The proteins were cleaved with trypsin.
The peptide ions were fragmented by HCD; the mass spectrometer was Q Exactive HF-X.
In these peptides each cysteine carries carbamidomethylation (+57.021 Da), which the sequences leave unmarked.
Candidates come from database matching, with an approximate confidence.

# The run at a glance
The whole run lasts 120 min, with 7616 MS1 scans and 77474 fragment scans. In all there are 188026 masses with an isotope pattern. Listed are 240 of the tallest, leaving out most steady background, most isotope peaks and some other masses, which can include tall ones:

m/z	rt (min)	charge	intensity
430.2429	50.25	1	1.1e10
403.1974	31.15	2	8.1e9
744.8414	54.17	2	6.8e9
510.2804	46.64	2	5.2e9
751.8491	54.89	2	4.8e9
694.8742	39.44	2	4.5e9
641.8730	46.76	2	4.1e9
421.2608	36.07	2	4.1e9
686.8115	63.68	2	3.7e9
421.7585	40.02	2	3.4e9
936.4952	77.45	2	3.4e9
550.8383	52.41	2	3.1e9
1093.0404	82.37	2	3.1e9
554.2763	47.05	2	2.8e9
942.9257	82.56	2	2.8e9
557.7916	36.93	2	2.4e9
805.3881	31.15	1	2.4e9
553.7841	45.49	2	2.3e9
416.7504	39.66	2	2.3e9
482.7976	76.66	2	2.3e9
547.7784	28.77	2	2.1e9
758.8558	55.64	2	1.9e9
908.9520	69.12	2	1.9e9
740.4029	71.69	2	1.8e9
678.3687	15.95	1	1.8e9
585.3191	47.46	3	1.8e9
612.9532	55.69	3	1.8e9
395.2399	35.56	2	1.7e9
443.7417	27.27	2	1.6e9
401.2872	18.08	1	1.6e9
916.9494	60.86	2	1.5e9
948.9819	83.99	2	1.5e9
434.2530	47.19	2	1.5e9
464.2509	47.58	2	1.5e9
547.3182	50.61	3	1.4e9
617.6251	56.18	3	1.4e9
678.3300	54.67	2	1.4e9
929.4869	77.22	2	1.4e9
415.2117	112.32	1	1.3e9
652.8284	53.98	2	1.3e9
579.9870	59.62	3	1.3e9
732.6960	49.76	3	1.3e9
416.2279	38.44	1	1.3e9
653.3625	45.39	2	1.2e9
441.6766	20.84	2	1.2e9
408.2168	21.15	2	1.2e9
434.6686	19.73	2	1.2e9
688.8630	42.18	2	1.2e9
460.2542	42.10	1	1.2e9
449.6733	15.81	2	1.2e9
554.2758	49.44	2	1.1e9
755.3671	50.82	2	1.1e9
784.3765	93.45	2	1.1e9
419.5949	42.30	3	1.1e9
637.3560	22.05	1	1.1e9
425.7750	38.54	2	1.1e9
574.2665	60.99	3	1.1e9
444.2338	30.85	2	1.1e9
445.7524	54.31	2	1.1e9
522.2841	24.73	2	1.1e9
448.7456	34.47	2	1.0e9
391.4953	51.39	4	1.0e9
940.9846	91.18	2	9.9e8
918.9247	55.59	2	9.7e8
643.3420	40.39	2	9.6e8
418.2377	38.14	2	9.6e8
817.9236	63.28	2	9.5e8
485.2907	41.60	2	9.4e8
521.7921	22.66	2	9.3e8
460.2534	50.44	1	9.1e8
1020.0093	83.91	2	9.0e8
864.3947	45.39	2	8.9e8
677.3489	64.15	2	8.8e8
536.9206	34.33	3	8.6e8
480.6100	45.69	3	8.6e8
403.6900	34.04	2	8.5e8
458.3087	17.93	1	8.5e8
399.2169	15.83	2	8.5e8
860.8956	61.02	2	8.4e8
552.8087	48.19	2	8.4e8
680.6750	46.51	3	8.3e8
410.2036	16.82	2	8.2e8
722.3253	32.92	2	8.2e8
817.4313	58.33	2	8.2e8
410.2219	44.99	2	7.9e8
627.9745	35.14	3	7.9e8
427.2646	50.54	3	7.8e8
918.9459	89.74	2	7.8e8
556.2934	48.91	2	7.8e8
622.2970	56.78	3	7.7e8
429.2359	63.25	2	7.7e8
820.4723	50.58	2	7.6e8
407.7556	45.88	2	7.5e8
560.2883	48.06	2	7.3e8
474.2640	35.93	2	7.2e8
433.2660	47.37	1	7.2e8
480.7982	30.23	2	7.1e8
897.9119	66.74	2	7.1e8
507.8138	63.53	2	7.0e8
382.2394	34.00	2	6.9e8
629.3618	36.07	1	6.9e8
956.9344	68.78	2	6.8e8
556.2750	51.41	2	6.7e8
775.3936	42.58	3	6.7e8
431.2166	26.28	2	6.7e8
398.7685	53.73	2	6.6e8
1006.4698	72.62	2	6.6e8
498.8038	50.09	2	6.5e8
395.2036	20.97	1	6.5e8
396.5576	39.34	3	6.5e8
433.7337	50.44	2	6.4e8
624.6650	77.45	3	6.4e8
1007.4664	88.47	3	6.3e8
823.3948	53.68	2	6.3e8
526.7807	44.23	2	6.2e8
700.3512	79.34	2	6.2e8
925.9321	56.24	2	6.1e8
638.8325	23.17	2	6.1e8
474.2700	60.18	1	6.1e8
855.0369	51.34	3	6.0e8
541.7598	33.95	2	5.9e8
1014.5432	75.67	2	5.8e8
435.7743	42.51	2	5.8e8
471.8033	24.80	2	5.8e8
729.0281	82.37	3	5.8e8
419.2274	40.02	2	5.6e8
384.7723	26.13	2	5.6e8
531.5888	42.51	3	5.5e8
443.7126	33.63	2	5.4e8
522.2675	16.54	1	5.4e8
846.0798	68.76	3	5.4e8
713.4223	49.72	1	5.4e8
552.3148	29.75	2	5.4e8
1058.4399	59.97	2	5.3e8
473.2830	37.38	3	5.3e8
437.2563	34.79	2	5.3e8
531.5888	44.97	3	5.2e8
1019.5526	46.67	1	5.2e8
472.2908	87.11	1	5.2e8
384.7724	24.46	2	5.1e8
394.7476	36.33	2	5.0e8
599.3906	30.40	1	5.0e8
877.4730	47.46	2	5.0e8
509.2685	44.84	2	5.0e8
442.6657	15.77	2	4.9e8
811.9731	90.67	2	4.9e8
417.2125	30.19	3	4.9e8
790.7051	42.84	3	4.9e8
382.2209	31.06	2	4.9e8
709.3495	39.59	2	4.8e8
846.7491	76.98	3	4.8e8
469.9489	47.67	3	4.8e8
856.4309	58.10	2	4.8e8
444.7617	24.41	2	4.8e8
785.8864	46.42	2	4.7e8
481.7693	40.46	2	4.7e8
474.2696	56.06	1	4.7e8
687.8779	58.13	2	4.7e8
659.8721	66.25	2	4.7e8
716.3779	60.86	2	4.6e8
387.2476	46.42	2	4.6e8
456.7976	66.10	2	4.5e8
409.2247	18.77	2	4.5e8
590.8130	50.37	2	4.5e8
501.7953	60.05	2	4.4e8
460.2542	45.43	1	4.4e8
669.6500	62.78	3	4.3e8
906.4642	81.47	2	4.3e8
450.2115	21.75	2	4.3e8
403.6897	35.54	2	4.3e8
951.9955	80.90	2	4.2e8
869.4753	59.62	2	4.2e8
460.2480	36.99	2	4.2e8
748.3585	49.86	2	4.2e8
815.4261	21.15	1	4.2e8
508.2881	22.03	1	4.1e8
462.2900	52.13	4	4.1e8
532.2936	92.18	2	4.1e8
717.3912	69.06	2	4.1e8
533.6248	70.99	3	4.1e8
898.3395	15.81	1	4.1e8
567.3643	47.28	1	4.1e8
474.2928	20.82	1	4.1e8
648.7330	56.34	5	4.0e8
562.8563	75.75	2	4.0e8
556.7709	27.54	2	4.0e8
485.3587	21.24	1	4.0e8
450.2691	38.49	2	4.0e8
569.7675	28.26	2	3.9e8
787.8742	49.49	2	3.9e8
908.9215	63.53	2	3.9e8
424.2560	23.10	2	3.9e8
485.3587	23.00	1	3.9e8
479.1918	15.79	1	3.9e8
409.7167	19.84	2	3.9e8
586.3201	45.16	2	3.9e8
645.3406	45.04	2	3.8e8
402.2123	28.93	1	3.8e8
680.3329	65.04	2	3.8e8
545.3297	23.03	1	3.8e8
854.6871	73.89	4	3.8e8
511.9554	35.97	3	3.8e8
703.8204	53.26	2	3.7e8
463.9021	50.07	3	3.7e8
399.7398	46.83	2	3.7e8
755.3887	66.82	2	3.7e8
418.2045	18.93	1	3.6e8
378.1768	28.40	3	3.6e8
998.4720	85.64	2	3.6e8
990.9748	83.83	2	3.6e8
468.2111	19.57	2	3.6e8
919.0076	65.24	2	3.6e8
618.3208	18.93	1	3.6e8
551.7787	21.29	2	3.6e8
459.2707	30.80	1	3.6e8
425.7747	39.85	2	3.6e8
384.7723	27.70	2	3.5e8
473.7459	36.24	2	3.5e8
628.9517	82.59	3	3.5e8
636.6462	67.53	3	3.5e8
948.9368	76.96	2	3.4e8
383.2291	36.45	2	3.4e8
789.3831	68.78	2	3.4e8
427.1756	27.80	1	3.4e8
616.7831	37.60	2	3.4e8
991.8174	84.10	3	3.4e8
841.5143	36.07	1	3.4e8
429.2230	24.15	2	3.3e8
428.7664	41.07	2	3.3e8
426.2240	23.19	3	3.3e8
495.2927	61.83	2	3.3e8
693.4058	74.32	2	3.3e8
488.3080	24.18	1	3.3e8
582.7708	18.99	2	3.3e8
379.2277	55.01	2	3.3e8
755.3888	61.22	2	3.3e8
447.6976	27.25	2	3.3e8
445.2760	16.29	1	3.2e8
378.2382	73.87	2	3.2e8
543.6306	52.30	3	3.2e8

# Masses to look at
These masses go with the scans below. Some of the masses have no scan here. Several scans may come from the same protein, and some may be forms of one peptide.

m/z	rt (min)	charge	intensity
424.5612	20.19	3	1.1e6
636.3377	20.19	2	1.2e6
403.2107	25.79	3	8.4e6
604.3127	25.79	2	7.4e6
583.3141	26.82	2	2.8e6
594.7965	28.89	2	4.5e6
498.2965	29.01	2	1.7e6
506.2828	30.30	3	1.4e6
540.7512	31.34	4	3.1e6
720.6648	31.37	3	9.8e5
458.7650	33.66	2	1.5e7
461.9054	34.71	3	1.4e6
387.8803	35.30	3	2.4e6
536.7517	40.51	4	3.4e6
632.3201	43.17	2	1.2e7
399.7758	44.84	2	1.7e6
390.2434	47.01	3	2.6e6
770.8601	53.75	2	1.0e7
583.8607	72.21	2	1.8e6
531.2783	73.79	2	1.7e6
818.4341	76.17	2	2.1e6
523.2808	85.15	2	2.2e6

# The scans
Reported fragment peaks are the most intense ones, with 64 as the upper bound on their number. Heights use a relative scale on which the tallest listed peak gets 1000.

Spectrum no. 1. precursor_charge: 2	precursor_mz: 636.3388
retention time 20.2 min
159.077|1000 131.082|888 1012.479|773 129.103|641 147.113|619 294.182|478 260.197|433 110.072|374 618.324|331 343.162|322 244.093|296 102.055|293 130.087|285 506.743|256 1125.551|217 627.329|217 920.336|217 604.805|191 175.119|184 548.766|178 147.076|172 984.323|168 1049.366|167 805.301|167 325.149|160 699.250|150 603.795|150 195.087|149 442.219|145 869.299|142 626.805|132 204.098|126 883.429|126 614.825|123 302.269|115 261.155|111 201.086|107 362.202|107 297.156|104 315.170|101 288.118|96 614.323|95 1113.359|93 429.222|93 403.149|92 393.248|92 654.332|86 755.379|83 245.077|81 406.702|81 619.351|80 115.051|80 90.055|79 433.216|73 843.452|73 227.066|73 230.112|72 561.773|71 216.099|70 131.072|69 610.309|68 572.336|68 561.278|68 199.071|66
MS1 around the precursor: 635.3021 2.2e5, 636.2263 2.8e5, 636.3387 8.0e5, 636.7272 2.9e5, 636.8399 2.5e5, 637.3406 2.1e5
Ions assigned:
- 147.113: y1 +K
- 260.197: y2 +I
- 843.452: y8
- 159.077: b2 +TG
- 429.222: b4 +RN
- 654.332: b6 +PQ
- 755.379: b7 +T
- 406.702: b8²⁺ +G
- 883.429: b9 +A
- 442.219: b9²⁺
- 1012.479: b10 +E
- 506.743: b10²⁺
- 1125.551: b11 +I
- 129.103: y1-H2O
- 130.087: y1-NH3
- 433.216: b9-H2O²⁺
- 131.082: a2
- 627.329: p-H2O²⁺
- 201.086: internal-AE
- 230.112: internal-QT
- 102.055: imm. E
Best candidate: TGRNPQTGAEIK - 0.99

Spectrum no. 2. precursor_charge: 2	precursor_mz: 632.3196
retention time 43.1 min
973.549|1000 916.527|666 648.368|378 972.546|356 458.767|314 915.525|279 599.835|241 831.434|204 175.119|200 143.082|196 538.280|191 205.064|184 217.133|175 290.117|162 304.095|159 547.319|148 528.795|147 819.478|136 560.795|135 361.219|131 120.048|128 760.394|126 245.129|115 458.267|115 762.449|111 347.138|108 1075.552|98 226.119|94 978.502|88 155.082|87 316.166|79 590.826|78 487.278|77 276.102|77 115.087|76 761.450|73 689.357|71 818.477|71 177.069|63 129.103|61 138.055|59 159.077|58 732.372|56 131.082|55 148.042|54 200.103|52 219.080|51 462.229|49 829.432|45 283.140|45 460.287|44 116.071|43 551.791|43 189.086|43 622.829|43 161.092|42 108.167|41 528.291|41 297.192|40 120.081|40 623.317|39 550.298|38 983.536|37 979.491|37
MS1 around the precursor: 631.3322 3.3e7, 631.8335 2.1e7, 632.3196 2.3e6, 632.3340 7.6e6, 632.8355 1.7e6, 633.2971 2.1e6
Ions assigned:
- 175.119: y1 +R
- 462.229: y4 +ASE
- 689.357: y6 +QV
- 760.394: y7 +A
- 831.434: y8 +A
- 978.502: y9 +F
- 1075.552: y10 +P
- 538.280: y10²⁺
- 189.086: b2 +ST
- 161.092: a2
- 623.317: p-H2O²⁺
- 120.081: imm. F
Best candidate: STPFAAQVASER - 0.90
Probably mixed in: AAM(ox)GPGLTSVSVR, 2+, precursor 631.33. Ions: b2 143.082, b3 290.117, b4 347.138, y3 361.219, y4 460.287, y5 547.319, y6 648.368, y7 761.450, y8 818.477, y9 915.525, y10 972.546

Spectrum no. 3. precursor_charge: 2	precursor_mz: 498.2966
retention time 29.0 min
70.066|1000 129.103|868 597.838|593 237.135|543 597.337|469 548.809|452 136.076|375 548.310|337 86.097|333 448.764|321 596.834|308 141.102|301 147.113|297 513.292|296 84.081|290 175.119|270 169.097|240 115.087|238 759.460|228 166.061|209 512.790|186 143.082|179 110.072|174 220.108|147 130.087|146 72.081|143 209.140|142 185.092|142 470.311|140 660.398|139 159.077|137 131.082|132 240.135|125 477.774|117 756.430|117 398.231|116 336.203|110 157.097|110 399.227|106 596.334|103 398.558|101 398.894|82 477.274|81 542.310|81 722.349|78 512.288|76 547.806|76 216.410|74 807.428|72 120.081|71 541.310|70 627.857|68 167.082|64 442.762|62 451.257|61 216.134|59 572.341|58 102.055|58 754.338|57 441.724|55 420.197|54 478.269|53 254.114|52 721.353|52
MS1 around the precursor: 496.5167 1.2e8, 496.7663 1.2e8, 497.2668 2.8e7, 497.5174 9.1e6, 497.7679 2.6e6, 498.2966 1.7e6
Ions assigned:
- 147.113: y1 +K
- 660.398: y6
- 759.460: y7 +V
- 448.764: y8²⁺ +H
- 237.135: b2 +VH
- 336.203: b3 +V
- 129.103: y1-H2O
- 130.087: y1-NH3
- 209.140: a2
- 399.227: internal-VVEA
- 72.081: imm. V
- 84.081: imm. K-NH3
- 86.097: imm. L/I
- 102.055: imm. E
- 110.072: imm. H
Best candidate: VHVVEATLK - 0.99

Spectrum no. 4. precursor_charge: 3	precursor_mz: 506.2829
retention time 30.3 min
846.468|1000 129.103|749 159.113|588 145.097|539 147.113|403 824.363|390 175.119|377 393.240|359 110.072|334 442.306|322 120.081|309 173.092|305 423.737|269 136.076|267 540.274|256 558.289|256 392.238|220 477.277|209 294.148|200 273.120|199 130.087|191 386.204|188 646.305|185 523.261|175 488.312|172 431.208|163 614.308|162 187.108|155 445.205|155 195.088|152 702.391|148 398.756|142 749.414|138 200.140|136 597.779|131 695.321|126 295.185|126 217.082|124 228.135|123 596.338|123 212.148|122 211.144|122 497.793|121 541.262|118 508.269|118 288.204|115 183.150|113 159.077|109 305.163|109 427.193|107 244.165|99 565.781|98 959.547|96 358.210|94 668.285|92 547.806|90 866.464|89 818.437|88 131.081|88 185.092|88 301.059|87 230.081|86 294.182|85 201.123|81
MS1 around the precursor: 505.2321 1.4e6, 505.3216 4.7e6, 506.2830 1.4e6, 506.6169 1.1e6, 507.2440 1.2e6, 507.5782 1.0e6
Ions assigned: -
Best candidate: no peptide assigned

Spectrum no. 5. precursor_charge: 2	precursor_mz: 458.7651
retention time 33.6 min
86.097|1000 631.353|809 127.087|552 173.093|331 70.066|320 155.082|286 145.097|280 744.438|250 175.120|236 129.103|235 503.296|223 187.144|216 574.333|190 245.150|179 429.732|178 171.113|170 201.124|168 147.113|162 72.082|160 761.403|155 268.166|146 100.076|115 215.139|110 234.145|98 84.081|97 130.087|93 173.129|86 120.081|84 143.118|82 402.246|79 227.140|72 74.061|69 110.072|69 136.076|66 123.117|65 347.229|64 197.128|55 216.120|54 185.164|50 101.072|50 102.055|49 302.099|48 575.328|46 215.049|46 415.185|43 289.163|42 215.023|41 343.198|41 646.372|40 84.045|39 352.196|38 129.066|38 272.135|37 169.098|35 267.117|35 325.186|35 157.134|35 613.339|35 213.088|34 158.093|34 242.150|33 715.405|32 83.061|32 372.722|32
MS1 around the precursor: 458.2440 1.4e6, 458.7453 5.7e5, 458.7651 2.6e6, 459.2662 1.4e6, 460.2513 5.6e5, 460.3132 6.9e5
Ions assigned:
- 175.120: y1 +R
- 289.163: y2 +N
- 402.246: y3 +L
- 503.296: y4 +T
- 574.333: y5 +A
- 631.353: y6 +G
- 744.438: y7 +L
- 372.722: y7²⁺
- 173.093: b2 +AT
- 343.198: b4 +LG
- 158.093: y1-NH3
- 272.135: y2-NH3
- 613.339: y6-H2O
- 155.082: b2-H2O
- 268.166: b3-H2O
- 325.186: b4-H2O
- 145.097: a2
- 101.072: internal-GA-CO
- 129.066: internal-GA
- 143.118: internal-LG-CO
- 171.113: internal-LG
- 187.144: internal-TL-CO
- 197.128: internal-TL-H2O
- 215.139: internal-TL
- 242.150: internal-LGA
- 74.061: imm. T
- 86.097: imm. L/I
Best candidate: ATLGATLNR - 0.99

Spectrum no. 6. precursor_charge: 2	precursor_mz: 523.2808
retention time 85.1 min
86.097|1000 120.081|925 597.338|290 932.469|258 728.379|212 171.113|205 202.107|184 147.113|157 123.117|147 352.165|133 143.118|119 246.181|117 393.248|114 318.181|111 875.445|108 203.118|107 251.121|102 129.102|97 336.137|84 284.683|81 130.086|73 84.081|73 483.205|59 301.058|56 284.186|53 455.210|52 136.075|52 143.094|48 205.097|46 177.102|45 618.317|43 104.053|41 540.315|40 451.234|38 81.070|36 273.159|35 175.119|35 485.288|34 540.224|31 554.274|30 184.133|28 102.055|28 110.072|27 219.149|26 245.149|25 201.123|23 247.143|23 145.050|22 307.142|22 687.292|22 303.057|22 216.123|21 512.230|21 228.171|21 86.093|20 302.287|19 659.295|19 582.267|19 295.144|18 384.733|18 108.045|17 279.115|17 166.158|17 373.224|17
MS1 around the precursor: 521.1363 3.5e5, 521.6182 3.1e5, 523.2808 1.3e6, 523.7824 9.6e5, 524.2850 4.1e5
Ions assigned:
- 147.113: y1 +K
- 246.181: y2 +V
- 393.248: y3 +F
- 540.315: y4 +F
- 597.338: y5 +G
- 728.379: y6 +M
- 875.445: y7 +F
- 932.469: y8 +G
- 171.113: b2 +LG
- 318.181: b3 +F
- 129.102: y1-H2O
- 130.086: y1-NH3
- 228.171: y2-H2O
- 143.118: a2
- 177.102: internal-GF-CO
- 205.097: internal-GF
- 219.149: internal-FV-CO
- 247.143: internal-FV
- 251.121: internal-FM-CO
- 279.115: internal-FM
- 295.144: internal-FF
- 336.137: internal-GFM
- 352.165: internal-GFF
- 451.234: internal-GFFV
- 483.205: internal-FMGF
- 84.081: imm. K-NH3
- 86.097: imm. L/I
- 104.053: imm. M
- 120.081: imm. F
Best candidate: LGFMGFFVK - 0.99

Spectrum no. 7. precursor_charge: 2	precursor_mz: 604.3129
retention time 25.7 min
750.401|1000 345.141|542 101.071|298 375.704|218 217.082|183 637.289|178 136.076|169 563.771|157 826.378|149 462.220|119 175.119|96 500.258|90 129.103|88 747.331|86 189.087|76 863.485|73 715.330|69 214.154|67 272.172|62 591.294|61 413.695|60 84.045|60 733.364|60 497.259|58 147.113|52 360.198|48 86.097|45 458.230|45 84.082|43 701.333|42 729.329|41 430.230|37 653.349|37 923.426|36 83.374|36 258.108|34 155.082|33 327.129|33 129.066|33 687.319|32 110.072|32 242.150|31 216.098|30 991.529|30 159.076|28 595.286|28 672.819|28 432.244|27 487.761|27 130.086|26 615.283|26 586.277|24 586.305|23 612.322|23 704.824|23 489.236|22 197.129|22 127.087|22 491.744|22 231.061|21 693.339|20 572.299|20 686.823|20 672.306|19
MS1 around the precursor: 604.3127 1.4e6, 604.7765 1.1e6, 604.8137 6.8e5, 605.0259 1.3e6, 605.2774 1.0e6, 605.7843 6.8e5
Ions assigned:
- 175.119: y1 +R
- 360.198: y3 +GQ
- 497.259: y4 +H
- 653.349: y6 +GV
- 750.401: y7 +P
- 375.704: y7²⁺
- 863.485: y8 +I
- 432.244: y8²⁺
- 217.082: b2 +SE
- 345.141: b3 +Q
- 458.230: b4 +I
- 487.761: y9-NH3²⁺
- 327.129: b3-H2O
- 189.087: a2
- 430.230: a4
- 127.087: internal-PG-CO
- 155.082: internal-PG
- 214.154: internal-QI-CO
- 242.150: internal-QI
- 258.108: internal-EQ
- 84.045: imm. E-H2O
- 86.097: imm. L/I
- 101.071: imm. Q
- 110.072: imm. H
Best candidate: SEQIPGVHGQR - 0.99

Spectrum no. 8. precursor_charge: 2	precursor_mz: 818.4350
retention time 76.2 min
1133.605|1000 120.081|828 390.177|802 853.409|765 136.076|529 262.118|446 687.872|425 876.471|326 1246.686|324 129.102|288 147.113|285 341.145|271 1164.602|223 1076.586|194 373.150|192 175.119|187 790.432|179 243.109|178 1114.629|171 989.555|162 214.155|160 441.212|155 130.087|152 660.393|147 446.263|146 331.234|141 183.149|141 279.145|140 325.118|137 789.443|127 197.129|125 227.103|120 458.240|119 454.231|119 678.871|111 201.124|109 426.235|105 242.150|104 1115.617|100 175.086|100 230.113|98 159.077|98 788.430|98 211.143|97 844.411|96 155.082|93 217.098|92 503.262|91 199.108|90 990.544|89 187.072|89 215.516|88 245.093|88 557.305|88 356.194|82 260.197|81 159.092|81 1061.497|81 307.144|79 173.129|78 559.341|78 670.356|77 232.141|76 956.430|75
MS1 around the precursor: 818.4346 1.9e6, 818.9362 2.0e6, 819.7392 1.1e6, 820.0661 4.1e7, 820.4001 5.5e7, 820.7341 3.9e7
Ions assigned:
- 147.113: y1 +K
- 260.197: y2 +I
- 331.234: y3 +A
- 446.263: y4 +D
- 559.341: y5 +L
- 660.393: y6 +T
- 789.443: y7 +E
- 876.471: y8 +S
- 989.555: y9 +L
- 1076.586: y10 +S
- 1133.605: y11 +G
- 1246.686: y12 +I
- 687.872: y13²⁺ +Q
- 262.118: b2 +FN
- 390.177: b3 +Q
- 503.262: b4 +I
- 129.102: y1-H2O
- 130.087: y1-NH3
- 678.871: y13-H2O²⁺
- 245.093: b2-NH3
- 373.150: b3-NH3
- 159.077: internal-DA-CO
- 173.129: internal-SL-CO
- 187.072: internal-DA
- 201.124: internal-SL
- 214.155: internal-QI-CO
- 242.150: internal-QI
- 243.109: internal-NQ
- 356.194: internal-NQI
- 120.081: imm. F
Best candidate: FNQIGSLSETLDAIK - 0.99

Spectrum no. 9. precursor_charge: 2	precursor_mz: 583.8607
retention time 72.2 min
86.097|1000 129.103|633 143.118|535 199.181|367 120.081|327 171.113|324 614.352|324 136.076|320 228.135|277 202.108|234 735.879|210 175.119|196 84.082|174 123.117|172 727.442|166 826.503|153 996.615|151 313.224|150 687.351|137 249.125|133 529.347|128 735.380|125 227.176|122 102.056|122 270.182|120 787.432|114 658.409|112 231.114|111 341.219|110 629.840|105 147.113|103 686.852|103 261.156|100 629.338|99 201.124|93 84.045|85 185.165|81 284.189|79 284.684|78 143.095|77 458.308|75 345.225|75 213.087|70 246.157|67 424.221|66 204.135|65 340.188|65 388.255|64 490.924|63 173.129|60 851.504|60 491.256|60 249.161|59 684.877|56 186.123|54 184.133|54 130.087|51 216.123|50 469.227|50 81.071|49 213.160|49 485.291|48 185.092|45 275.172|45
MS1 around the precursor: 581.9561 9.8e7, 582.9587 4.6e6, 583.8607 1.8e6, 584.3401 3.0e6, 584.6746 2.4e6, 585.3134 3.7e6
Ions assigned:
- 147.113: y1 +K
- 204.135: y2 +G
- 275.172: y3 +A
- 388.255: y4 +L
- 614.352: y6 +PE
- 727.442: y7 +L
- 826.503: y8 +V
- 996.615: y10 +GL
- 171.113: b2 +AV
- 228.135: b3 +G
- 341.219: b4 +L
- 129.103: y1-H2O
- 130.087: y1-NH3
- 186.123: y2-H2O
- 143.118: a2
- 313.224: a4
- 270.182: internal-VGL
- 340.188: internal-LPE
- 84.045: imm. E-H2O
- 84.082: imm. K-NH3
- 86.097: imm. L/I
- 102.056: imm. E
Best candidate: AVGLVLPELAGK - 0.99

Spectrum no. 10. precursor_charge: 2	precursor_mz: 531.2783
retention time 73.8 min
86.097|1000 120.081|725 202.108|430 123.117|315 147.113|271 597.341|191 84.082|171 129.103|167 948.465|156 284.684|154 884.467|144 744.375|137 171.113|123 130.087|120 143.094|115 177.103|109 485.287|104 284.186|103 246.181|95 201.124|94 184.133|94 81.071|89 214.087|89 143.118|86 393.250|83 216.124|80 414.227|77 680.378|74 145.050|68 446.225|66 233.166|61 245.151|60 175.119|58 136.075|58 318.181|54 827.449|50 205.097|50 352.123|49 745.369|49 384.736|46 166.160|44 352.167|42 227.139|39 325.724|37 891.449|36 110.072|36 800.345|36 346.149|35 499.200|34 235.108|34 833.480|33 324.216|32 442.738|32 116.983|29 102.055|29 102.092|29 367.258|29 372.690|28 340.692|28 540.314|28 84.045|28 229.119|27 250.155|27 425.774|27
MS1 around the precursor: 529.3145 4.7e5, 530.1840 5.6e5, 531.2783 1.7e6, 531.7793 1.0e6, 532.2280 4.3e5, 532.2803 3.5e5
Against scan 6, the neutral mass is about 15.99 Da heavier. The peaks in common include scan 6's b2, b3, y1, y2, y3, y4 and y5. Shifted by that mass: that scan's y6 to 744.375, y7 to 891.449, y8 to 948.465.
Ions assigned:
- 147.113: y1 +K
- 246.181: y2 +V
- 393.250: y3 +F
- 540.314: y4 +F
- 597.341: y5 +G
- 744.375: y6 +M(ox)
- 372.690: y6²⁺
- 891.449: y7 +F
- 446.225: y7²⁺
- 948.465: y8 +G
- 171.113: b2 +LG
- 318.181: b3 +F
- 129.103: y1-H2O
- 130.087: y1-NH3
- 680.378: y6-CH4SO
- 340.692: y6-CH4SO²⁺
- 827.449: y7-CH4SO
- 414.227: y7-CH4SO²⁺
- 884.467: y8-CH4SO
- 143.118: a2
- 177.103: internal-GF-CO
- 205.097: internal-GF
- 352.167: internal-GFF
- 499.200: internal-FM(ox)GF
- 84.082: imm. K-NH3
- 86.097: imm. L/I
- 120.081: imm. F
Best candidate: LGFM(ox)GFFVK - 0.99

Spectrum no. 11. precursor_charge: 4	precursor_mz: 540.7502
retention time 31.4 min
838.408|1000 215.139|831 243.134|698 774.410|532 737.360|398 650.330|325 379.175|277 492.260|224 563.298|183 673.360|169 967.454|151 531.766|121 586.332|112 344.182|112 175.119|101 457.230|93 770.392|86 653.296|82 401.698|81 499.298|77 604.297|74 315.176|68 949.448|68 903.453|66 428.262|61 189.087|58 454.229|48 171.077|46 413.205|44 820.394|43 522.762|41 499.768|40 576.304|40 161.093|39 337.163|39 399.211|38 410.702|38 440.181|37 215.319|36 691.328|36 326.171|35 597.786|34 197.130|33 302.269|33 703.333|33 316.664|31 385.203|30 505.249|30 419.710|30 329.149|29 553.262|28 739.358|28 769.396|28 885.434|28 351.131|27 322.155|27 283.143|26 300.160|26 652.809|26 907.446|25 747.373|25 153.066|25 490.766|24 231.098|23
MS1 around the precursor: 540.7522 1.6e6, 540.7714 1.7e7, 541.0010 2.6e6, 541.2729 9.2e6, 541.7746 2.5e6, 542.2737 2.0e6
Ions assigned:
- 175.119: y1 +R
- 399.211: y3 +SH
- 770.392: y7
- 907.446: y8 +H
- 454.229: y8²⁺
- 597.786: y11²⁺ +DAT
- 457.230: b3 +RWN
- 604.297: b4 +F
- 691.328: b5 +S
- 531.766: y10-NH3²⁺
- 652.809: y12-H2O²⁺
- 653.296: y12-NH3²⁺
- 337.163: b5-H2O²⁺
- 576.304: a4
Best candidate: RWNFSM(ox)QDATHGNSLSHR - 0.90
Probably mixed in: LETSSALGM(ox)R, 2+, precursor 540.77. Ions: b2 243.134, y2 322.155, b3 344.182, y3 379.175, y4 492.260, y5 563.298, y6 650.330, y7 737.360, y8 838.408, y9 967.454

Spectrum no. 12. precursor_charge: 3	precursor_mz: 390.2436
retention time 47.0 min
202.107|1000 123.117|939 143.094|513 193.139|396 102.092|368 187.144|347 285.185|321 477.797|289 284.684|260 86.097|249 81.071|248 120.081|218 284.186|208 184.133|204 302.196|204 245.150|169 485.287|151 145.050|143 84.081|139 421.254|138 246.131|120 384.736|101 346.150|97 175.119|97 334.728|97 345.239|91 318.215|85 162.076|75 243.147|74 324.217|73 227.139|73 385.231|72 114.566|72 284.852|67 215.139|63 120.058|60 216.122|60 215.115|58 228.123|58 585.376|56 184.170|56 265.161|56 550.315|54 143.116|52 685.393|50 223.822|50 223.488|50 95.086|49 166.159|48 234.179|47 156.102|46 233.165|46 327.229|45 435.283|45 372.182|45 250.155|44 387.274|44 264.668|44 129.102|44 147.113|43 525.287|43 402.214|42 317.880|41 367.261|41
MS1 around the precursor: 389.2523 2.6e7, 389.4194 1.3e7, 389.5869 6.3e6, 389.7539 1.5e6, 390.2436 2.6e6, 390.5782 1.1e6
Ions assigned:
- 175.119: y1 +R
- 421.254: y7²⁺
- 477.797: y8²⁺ +L
- 215.139: b2 +TI
- 525.287: y4-NH3
- 187.144: a2
- 86.097: imm. L/I
Best candidate: TILSVLPNRR - 0.90

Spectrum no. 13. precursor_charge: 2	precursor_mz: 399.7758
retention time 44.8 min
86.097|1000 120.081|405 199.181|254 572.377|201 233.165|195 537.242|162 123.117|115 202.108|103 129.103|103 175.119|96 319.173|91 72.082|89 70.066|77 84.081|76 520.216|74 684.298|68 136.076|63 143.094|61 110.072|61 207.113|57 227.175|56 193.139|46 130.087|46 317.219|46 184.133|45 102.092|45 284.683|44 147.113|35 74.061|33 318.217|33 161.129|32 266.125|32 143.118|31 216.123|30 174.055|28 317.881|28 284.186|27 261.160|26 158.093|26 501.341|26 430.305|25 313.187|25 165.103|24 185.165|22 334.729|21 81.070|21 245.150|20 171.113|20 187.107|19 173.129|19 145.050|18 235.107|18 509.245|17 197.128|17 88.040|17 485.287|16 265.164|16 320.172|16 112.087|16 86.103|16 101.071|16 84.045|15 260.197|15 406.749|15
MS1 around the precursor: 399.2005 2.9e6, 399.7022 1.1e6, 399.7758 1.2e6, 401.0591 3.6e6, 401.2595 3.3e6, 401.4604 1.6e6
Ions assigned:
- 147.113: y1 +K
- 501.341: y5
- 572.377: y6 +A
- 227.175: b2 +LL
- 129.103: y1-H2O
- 130.087: y1-NH3
- 187.107: y2-NH3
- 199.181: a2
- 84.081: imm. K-NH3
- 86.097: imm. L/I
Best candidate: LLAILAGK - 0.15 / LLALIAGK - 0.15 / anything else - 0.70
The sequence fits with Ile and with Leu.

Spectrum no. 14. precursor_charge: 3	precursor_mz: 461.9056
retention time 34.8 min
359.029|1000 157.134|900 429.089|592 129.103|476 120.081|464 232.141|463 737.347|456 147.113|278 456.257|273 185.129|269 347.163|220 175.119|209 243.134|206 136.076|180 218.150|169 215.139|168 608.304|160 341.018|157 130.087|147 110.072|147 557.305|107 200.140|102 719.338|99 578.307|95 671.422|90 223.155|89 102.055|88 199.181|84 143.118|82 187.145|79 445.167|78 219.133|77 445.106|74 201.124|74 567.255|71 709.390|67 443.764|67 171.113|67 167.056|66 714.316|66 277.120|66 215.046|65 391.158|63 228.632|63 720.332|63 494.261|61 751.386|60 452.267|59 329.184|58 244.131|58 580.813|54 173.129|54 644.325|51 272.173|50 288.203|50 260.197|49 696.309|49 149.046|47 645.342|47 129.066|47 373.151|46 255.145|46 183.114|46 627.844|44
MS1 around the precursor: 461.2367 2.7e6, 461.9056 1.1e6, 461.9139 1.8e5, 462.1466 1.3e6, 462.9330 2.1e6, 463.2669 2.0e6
Ions assigned:
- 175.119: y1 +R
- 272.173: y2 +P
- 456.257: y4 +PS
- 228.632: y4²⁺
- 557.305: y5 +T
- 567.255: b5
- 714.316: b6 +F
- 255.145: y2-NH3
- 696.309: b6-H2O
- 102.055: imm. E
- 110.072: imm. H
- 120.081: imm. F
Best candidate: VHENSFITPSPR - 0.99

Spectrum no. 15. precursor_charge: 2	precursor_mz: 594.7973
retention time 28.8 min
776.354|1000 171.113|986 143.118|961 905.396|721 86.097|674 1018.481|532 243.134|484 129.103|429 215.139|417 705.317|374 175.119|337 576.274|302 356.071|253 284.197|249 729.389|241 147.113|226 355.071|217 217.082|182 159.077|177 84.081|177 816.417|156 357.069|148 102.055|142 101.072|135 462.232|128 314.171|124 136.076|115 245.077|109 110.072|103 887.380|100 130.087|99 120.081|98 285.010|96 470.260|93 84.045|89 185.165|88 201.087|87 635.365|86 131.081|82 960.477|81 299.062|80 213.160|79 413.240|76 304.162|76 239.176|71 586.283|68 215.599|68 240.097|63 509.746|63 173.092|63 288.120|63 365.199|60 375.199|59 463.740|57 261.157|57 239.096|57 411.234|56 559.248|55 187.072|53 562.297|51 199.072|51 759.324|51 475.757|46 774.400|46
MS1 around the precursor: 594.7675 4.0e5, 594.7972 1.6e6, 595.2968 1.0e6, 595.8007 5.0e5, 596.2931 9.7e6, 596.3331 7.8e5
Ions assigned:
- 175.119: y1 +R
- 304.162: y2 +E
- 375.199: y3 +A
- 462.232: y4 +S
- 576.274: y5 +N
- 705.317: y6 +E
- 776.354: y7 +A
- 905.396: y8 +E
- 1018.481: y9 +L
- 509.746: y9²⁺
- 171.113: b2 +AV
- 284.197: b3 +L
- 413.240: b4 +E
- 559.248: y5-NH3
- 759.324: y7-NH3
- 887.380: y8-H2O
- 143.118: a2
- 586.283: p-NH3²⁺
- 131.081: internal-SA-CO
- 159.077: internal-SA
- 173.092: internal-EA-CO
- 185.165: internal-VL-CO
- 201.087: internal-EA
- 213.160: internal-VL
- 215.139: internal-LE-CO
- 243.134: internal-LE
- 288.120: internal-SAE
- 314.171: internal-LEA
- 84.045: imm. E-H2O
- 86.097: imm. L/I
- 102.055: imm. E
Best candidate: AVLEAENSAER - 0.99

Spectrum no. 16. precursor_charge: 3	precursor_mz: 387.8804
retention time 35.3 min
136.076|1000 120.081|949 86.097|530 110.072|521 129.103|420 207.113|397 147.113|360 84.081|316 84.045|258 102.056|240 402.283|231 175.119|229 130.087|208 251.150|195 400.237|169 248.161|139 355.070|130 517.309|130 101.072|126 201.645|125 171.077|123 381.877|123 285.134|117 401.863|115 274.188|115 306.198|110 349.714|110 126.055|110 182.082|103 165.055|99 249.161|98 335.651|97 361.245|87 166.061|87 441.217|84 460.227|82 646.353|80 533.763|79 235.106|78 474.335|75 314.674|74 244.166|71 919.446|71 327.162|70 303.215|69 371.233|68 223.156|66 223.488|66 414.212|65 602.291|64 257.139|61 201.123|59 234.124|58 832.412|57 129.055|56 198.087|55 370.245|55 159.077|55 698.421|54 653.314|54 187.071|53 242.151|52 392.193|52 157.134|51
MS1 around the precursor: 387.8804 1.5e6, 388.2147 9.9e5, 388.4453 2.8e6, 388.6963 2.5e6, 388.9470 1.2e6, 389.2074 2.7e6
Ions assigned:
- 147.113: y1 +K
- 248.161: y2 +T
- 361.245: y3 +L
- 306.198: y5²⁺ +HI
- 698.421: y6 +S
- 349.714: y6²⁺
- 400.237: y7²⁺ +T
- 129.103: y1-H2O
- 130.087: y1-NH3
- 198.087: b2-H2O
- 335.651: b6-H2O²⁺
- 392.193: b7-H2O²⁺
- 101.072: a1
- 381.877: p-H2O³⁺
- 84.045: imm. Q-NH3
- 84.081: imm. K-NH3
- 86.097: imm. L/I
- 110.072: imm. H
- 120.081: imm. F
Best candidate: QSFTSHILTK - 0.99
Probably mixed in: AYLHFSGEEDVRK, 4+, precursor 388.45. Ions: b2 235.106, y2 303.215, y3 402.283, y4 517.309, y5 646.353, y7 832.412, y8 919.446

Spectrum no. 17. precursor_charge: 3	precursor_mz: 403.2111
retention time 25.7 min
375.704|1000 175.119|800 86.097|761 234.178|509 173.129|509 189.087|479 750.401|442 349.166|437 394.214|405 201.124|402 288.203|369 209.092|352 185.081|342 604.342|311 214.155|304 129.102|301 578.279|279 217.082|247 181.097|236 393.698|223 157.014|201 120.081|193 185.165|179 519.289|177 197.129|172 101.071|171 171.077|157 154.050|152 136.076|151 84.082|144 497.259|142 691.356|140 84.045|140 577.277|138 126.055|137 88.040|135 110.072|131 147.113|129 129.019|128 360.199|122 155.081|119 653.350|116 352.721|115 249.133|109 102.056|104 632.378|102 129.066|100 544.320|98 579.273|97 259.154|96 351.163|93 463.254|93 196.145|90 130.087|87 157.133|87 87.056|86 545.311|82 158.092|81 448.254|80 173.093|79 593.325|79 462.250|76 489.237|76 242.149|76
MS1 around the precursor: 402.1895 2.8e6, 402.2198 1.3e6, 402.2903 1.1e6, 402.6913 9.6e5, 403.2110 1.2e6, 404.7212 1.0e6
Same neutral mass as scan 7, at another charge and at about the same time. Recurring here: scan 7's b2, y1, y3, y4, y6, y7 and y7²⁺.
Ions assigned:
- 175.119: y1 +R
- 360.199: y3 +GQ
- 497.259: y4 +H
- 249.133: y4²⁺
- 653.350: y6 +GV
- 750.401: y7 +P
- 375.704: y7²⁺
- 217.082: b2 +SE
- 158.092: y1-NH3
- 189.087: a2
- 84.045: imm. E-H2O
- 86.097: imm. L/I
- 101.071: imm. Q
- 102.056: imm. E
- 110.072: imm. H
Best candidate: SEQIPGVHGQR - 0.99

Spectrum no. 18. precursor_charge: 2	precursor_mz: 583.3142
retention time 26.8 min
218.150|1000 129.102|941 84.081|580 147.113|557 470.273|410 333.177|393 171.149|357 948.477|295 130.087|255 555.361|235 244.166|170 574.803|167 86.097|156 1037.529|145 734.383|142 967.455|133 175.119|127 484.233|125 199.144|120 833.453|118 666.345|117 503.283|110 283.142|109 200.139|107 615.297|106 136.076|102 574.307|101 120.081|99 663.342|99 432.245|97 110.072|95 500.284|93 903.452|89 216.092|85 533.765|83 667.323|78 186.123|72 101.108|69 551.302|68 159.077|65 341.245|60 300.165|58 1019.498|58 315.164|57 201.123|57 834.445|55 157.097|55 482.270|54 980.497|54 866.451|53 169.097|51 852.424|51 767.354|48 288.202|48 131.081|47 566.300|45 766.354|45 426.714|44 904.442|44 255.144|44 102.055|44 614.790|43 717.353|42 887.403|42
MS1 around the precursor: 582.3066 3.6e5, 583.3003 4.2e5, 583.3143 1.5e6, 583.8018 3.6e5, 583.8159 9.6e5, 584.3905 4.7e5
Ions assigned:
- 147.113: y1 +K
- 218.150: y2 +A
- 333.177: y3 +D
- 503.283: y5 +GL
- 666.345: y6 +Y
- 500.284: b5
- 663.342: b6 +Y
- 833.453: b8 +GL
- 948.477: b9 +D
- 129.102: y1-H2O
- 130.087: y1-NH3
- 201.123: y2-NH3
- 315.164: y3-H2O
- 482.270: b5-H2O
- 200.139: a2
- 574.307: p-H2O²⁺
- 574.803: p-NH3²⁺
- 186.123: internal-GK
- 84.081: imm. K-NH3
- 86.097: imm. L/I
- 101.108: imm. K
- 136.076: imm. Y
Best candidate: VQGKSYGLDAK - 0.35 / VQGKSYGLADK - 0.10 / anything else - 0.55
These differ by one swap of neighbours.

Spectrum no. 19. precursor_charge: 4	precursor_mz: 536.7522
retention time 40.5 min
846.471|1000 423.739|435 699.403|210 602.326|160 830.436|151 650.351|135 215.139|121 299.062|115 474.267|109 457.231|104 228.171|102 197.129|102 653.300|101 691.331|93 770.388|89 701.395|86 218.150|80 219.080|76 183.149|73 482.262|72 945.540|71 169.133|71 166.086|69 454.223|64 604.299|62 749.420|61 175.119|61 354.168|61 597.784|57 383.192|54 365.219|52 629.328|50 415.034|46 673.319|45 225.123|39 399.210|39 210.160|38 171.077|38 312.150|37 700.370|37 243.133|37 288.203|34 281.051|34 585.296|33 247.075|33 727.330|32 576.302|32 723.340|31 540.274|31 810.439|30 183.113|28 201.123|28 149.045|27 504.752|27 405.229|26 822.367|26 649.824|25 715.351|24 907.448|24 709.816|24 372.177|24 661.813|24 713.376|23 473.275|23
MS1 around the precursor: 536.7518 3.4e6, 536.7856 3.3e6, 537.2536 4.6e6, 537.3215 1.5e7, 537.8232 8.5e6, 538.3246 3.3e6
Compared with scan 11, this peptide measures about 15.99 Da lighter. Shared peaks include scan 11's b3, b4, b5, y1, y3, y7, y8 and y11²⁺.
Ions assigned:
- 175.119: y1 +R
- 399.210: y3 +SH
- 713.376: y6 +NSL
- 770.388: y7 +G
- 907.448: y8 +H
- 504.752: y9²⁺ +T
- 540.274: y10²⁺ +A
- 597.784: y11²⁺ +D
- 661.813: y12²⁺ +Q
- 727.330: y13²⁺ +M
- 457.231: b3 +RWN
- 604.299: b4 +F
- 691.331: b5 +S
- 822.367: b6 +M
- 653.300: y12-NH3²⁺
- 673.319: b5-H2O
- 576.302: a4
Best candidate: RWNFSMQDATHGNSLSHR - 0.99

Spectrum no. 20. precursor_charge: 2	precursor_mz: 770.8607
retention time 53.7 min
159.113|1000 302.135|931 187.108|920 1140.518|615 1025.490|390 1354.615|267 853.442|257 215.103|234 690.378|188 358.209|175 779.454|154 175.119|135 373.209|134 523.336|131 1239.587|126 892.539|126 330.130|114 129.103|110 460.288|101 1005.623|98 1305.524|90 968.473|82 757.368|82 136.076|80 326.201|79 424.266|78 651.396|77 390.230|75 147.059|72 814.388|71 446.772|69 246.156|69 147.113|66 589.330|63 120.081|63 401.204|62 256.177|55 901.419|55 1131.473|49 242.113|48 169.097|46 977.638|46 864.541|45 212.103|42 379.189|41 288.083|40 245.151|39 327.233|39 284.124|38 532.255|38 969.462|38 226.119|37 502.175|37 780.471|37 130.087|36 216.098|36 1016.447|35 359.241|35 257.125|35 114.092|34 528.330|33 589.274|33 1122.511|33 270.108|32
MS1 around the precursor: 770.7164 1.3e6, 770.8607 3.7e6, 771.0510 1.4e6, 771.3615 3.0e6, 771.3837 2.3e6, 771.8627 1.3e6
Ions assigned:
- 175.119: y1 +R
- 246.156: y2 +A
- 359.241: y3 +L
- 460.288: y4 +T
- 589.330: y5 +E
- 690.378: y6 +T
- 853.442: y7 +Y
- 968.473: y8 +D
- 1025.490: y9 +G
- 1140.518: y10 +D
- 1239.587: y11 +V
- 1354.615: y12 +D
- 187.108: b2 +SV
- 302.135: b3 +D
- 401.204: b4 +V
- 1122.511: y10-H2O
- 169.097: b2-H2O
- 284.124: b3-H2O
- 159.113: a2
- 373.209: a4
- 215.103: internal-VD
- 288.083: internal-DGD
- 330.130: internal-DVD
- 136.076: imm. Y
Best candidate: SVDVDGDYTETLAR - 0.75 / anything else - 0.25

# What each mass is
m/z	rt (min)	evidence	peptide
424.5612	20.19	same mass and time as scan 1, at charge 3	TGRNPQTGAEIK
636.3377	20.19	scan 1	TGRNPQTGAEIK
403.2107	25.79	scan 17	SEQIPGVHGQR
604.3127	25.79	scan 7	SEQIPGVHGQR
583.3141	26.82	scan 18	VQGKSYGLDAK (only a guess)
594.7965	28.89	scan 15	AVLEAENSAER
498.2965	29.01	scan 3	VHVVEATLK
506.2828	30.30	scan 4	unassigned
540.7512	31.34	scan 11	RWNFSM(ox)QDATHGNSLSHR
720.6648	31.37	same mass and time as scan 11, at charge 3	RWNFSM(ox)QDATHGNSLSHR
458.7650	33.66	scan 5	ATLGATLNR
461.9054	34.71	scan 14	VHENSFITPSPR
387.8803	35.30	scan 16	QSFTSHILTK
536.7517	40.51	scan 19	RWNFSMQDATHGNSLSHR
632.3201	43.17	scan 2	STPFAAQVASER
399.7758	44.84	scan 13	LLAILAGK (only a guess)
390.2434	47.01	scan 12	TILSVLPNRR
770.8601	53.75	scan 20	SVDVDGDYTETLAR (uncertain)
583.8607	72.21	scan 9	AVGLVLPELAGK
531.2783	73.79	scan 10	LGFM(ox)GFFVK
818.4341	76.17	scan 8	FNQIGSLSETLDAIK
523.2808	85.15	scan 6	LGFMGFFVK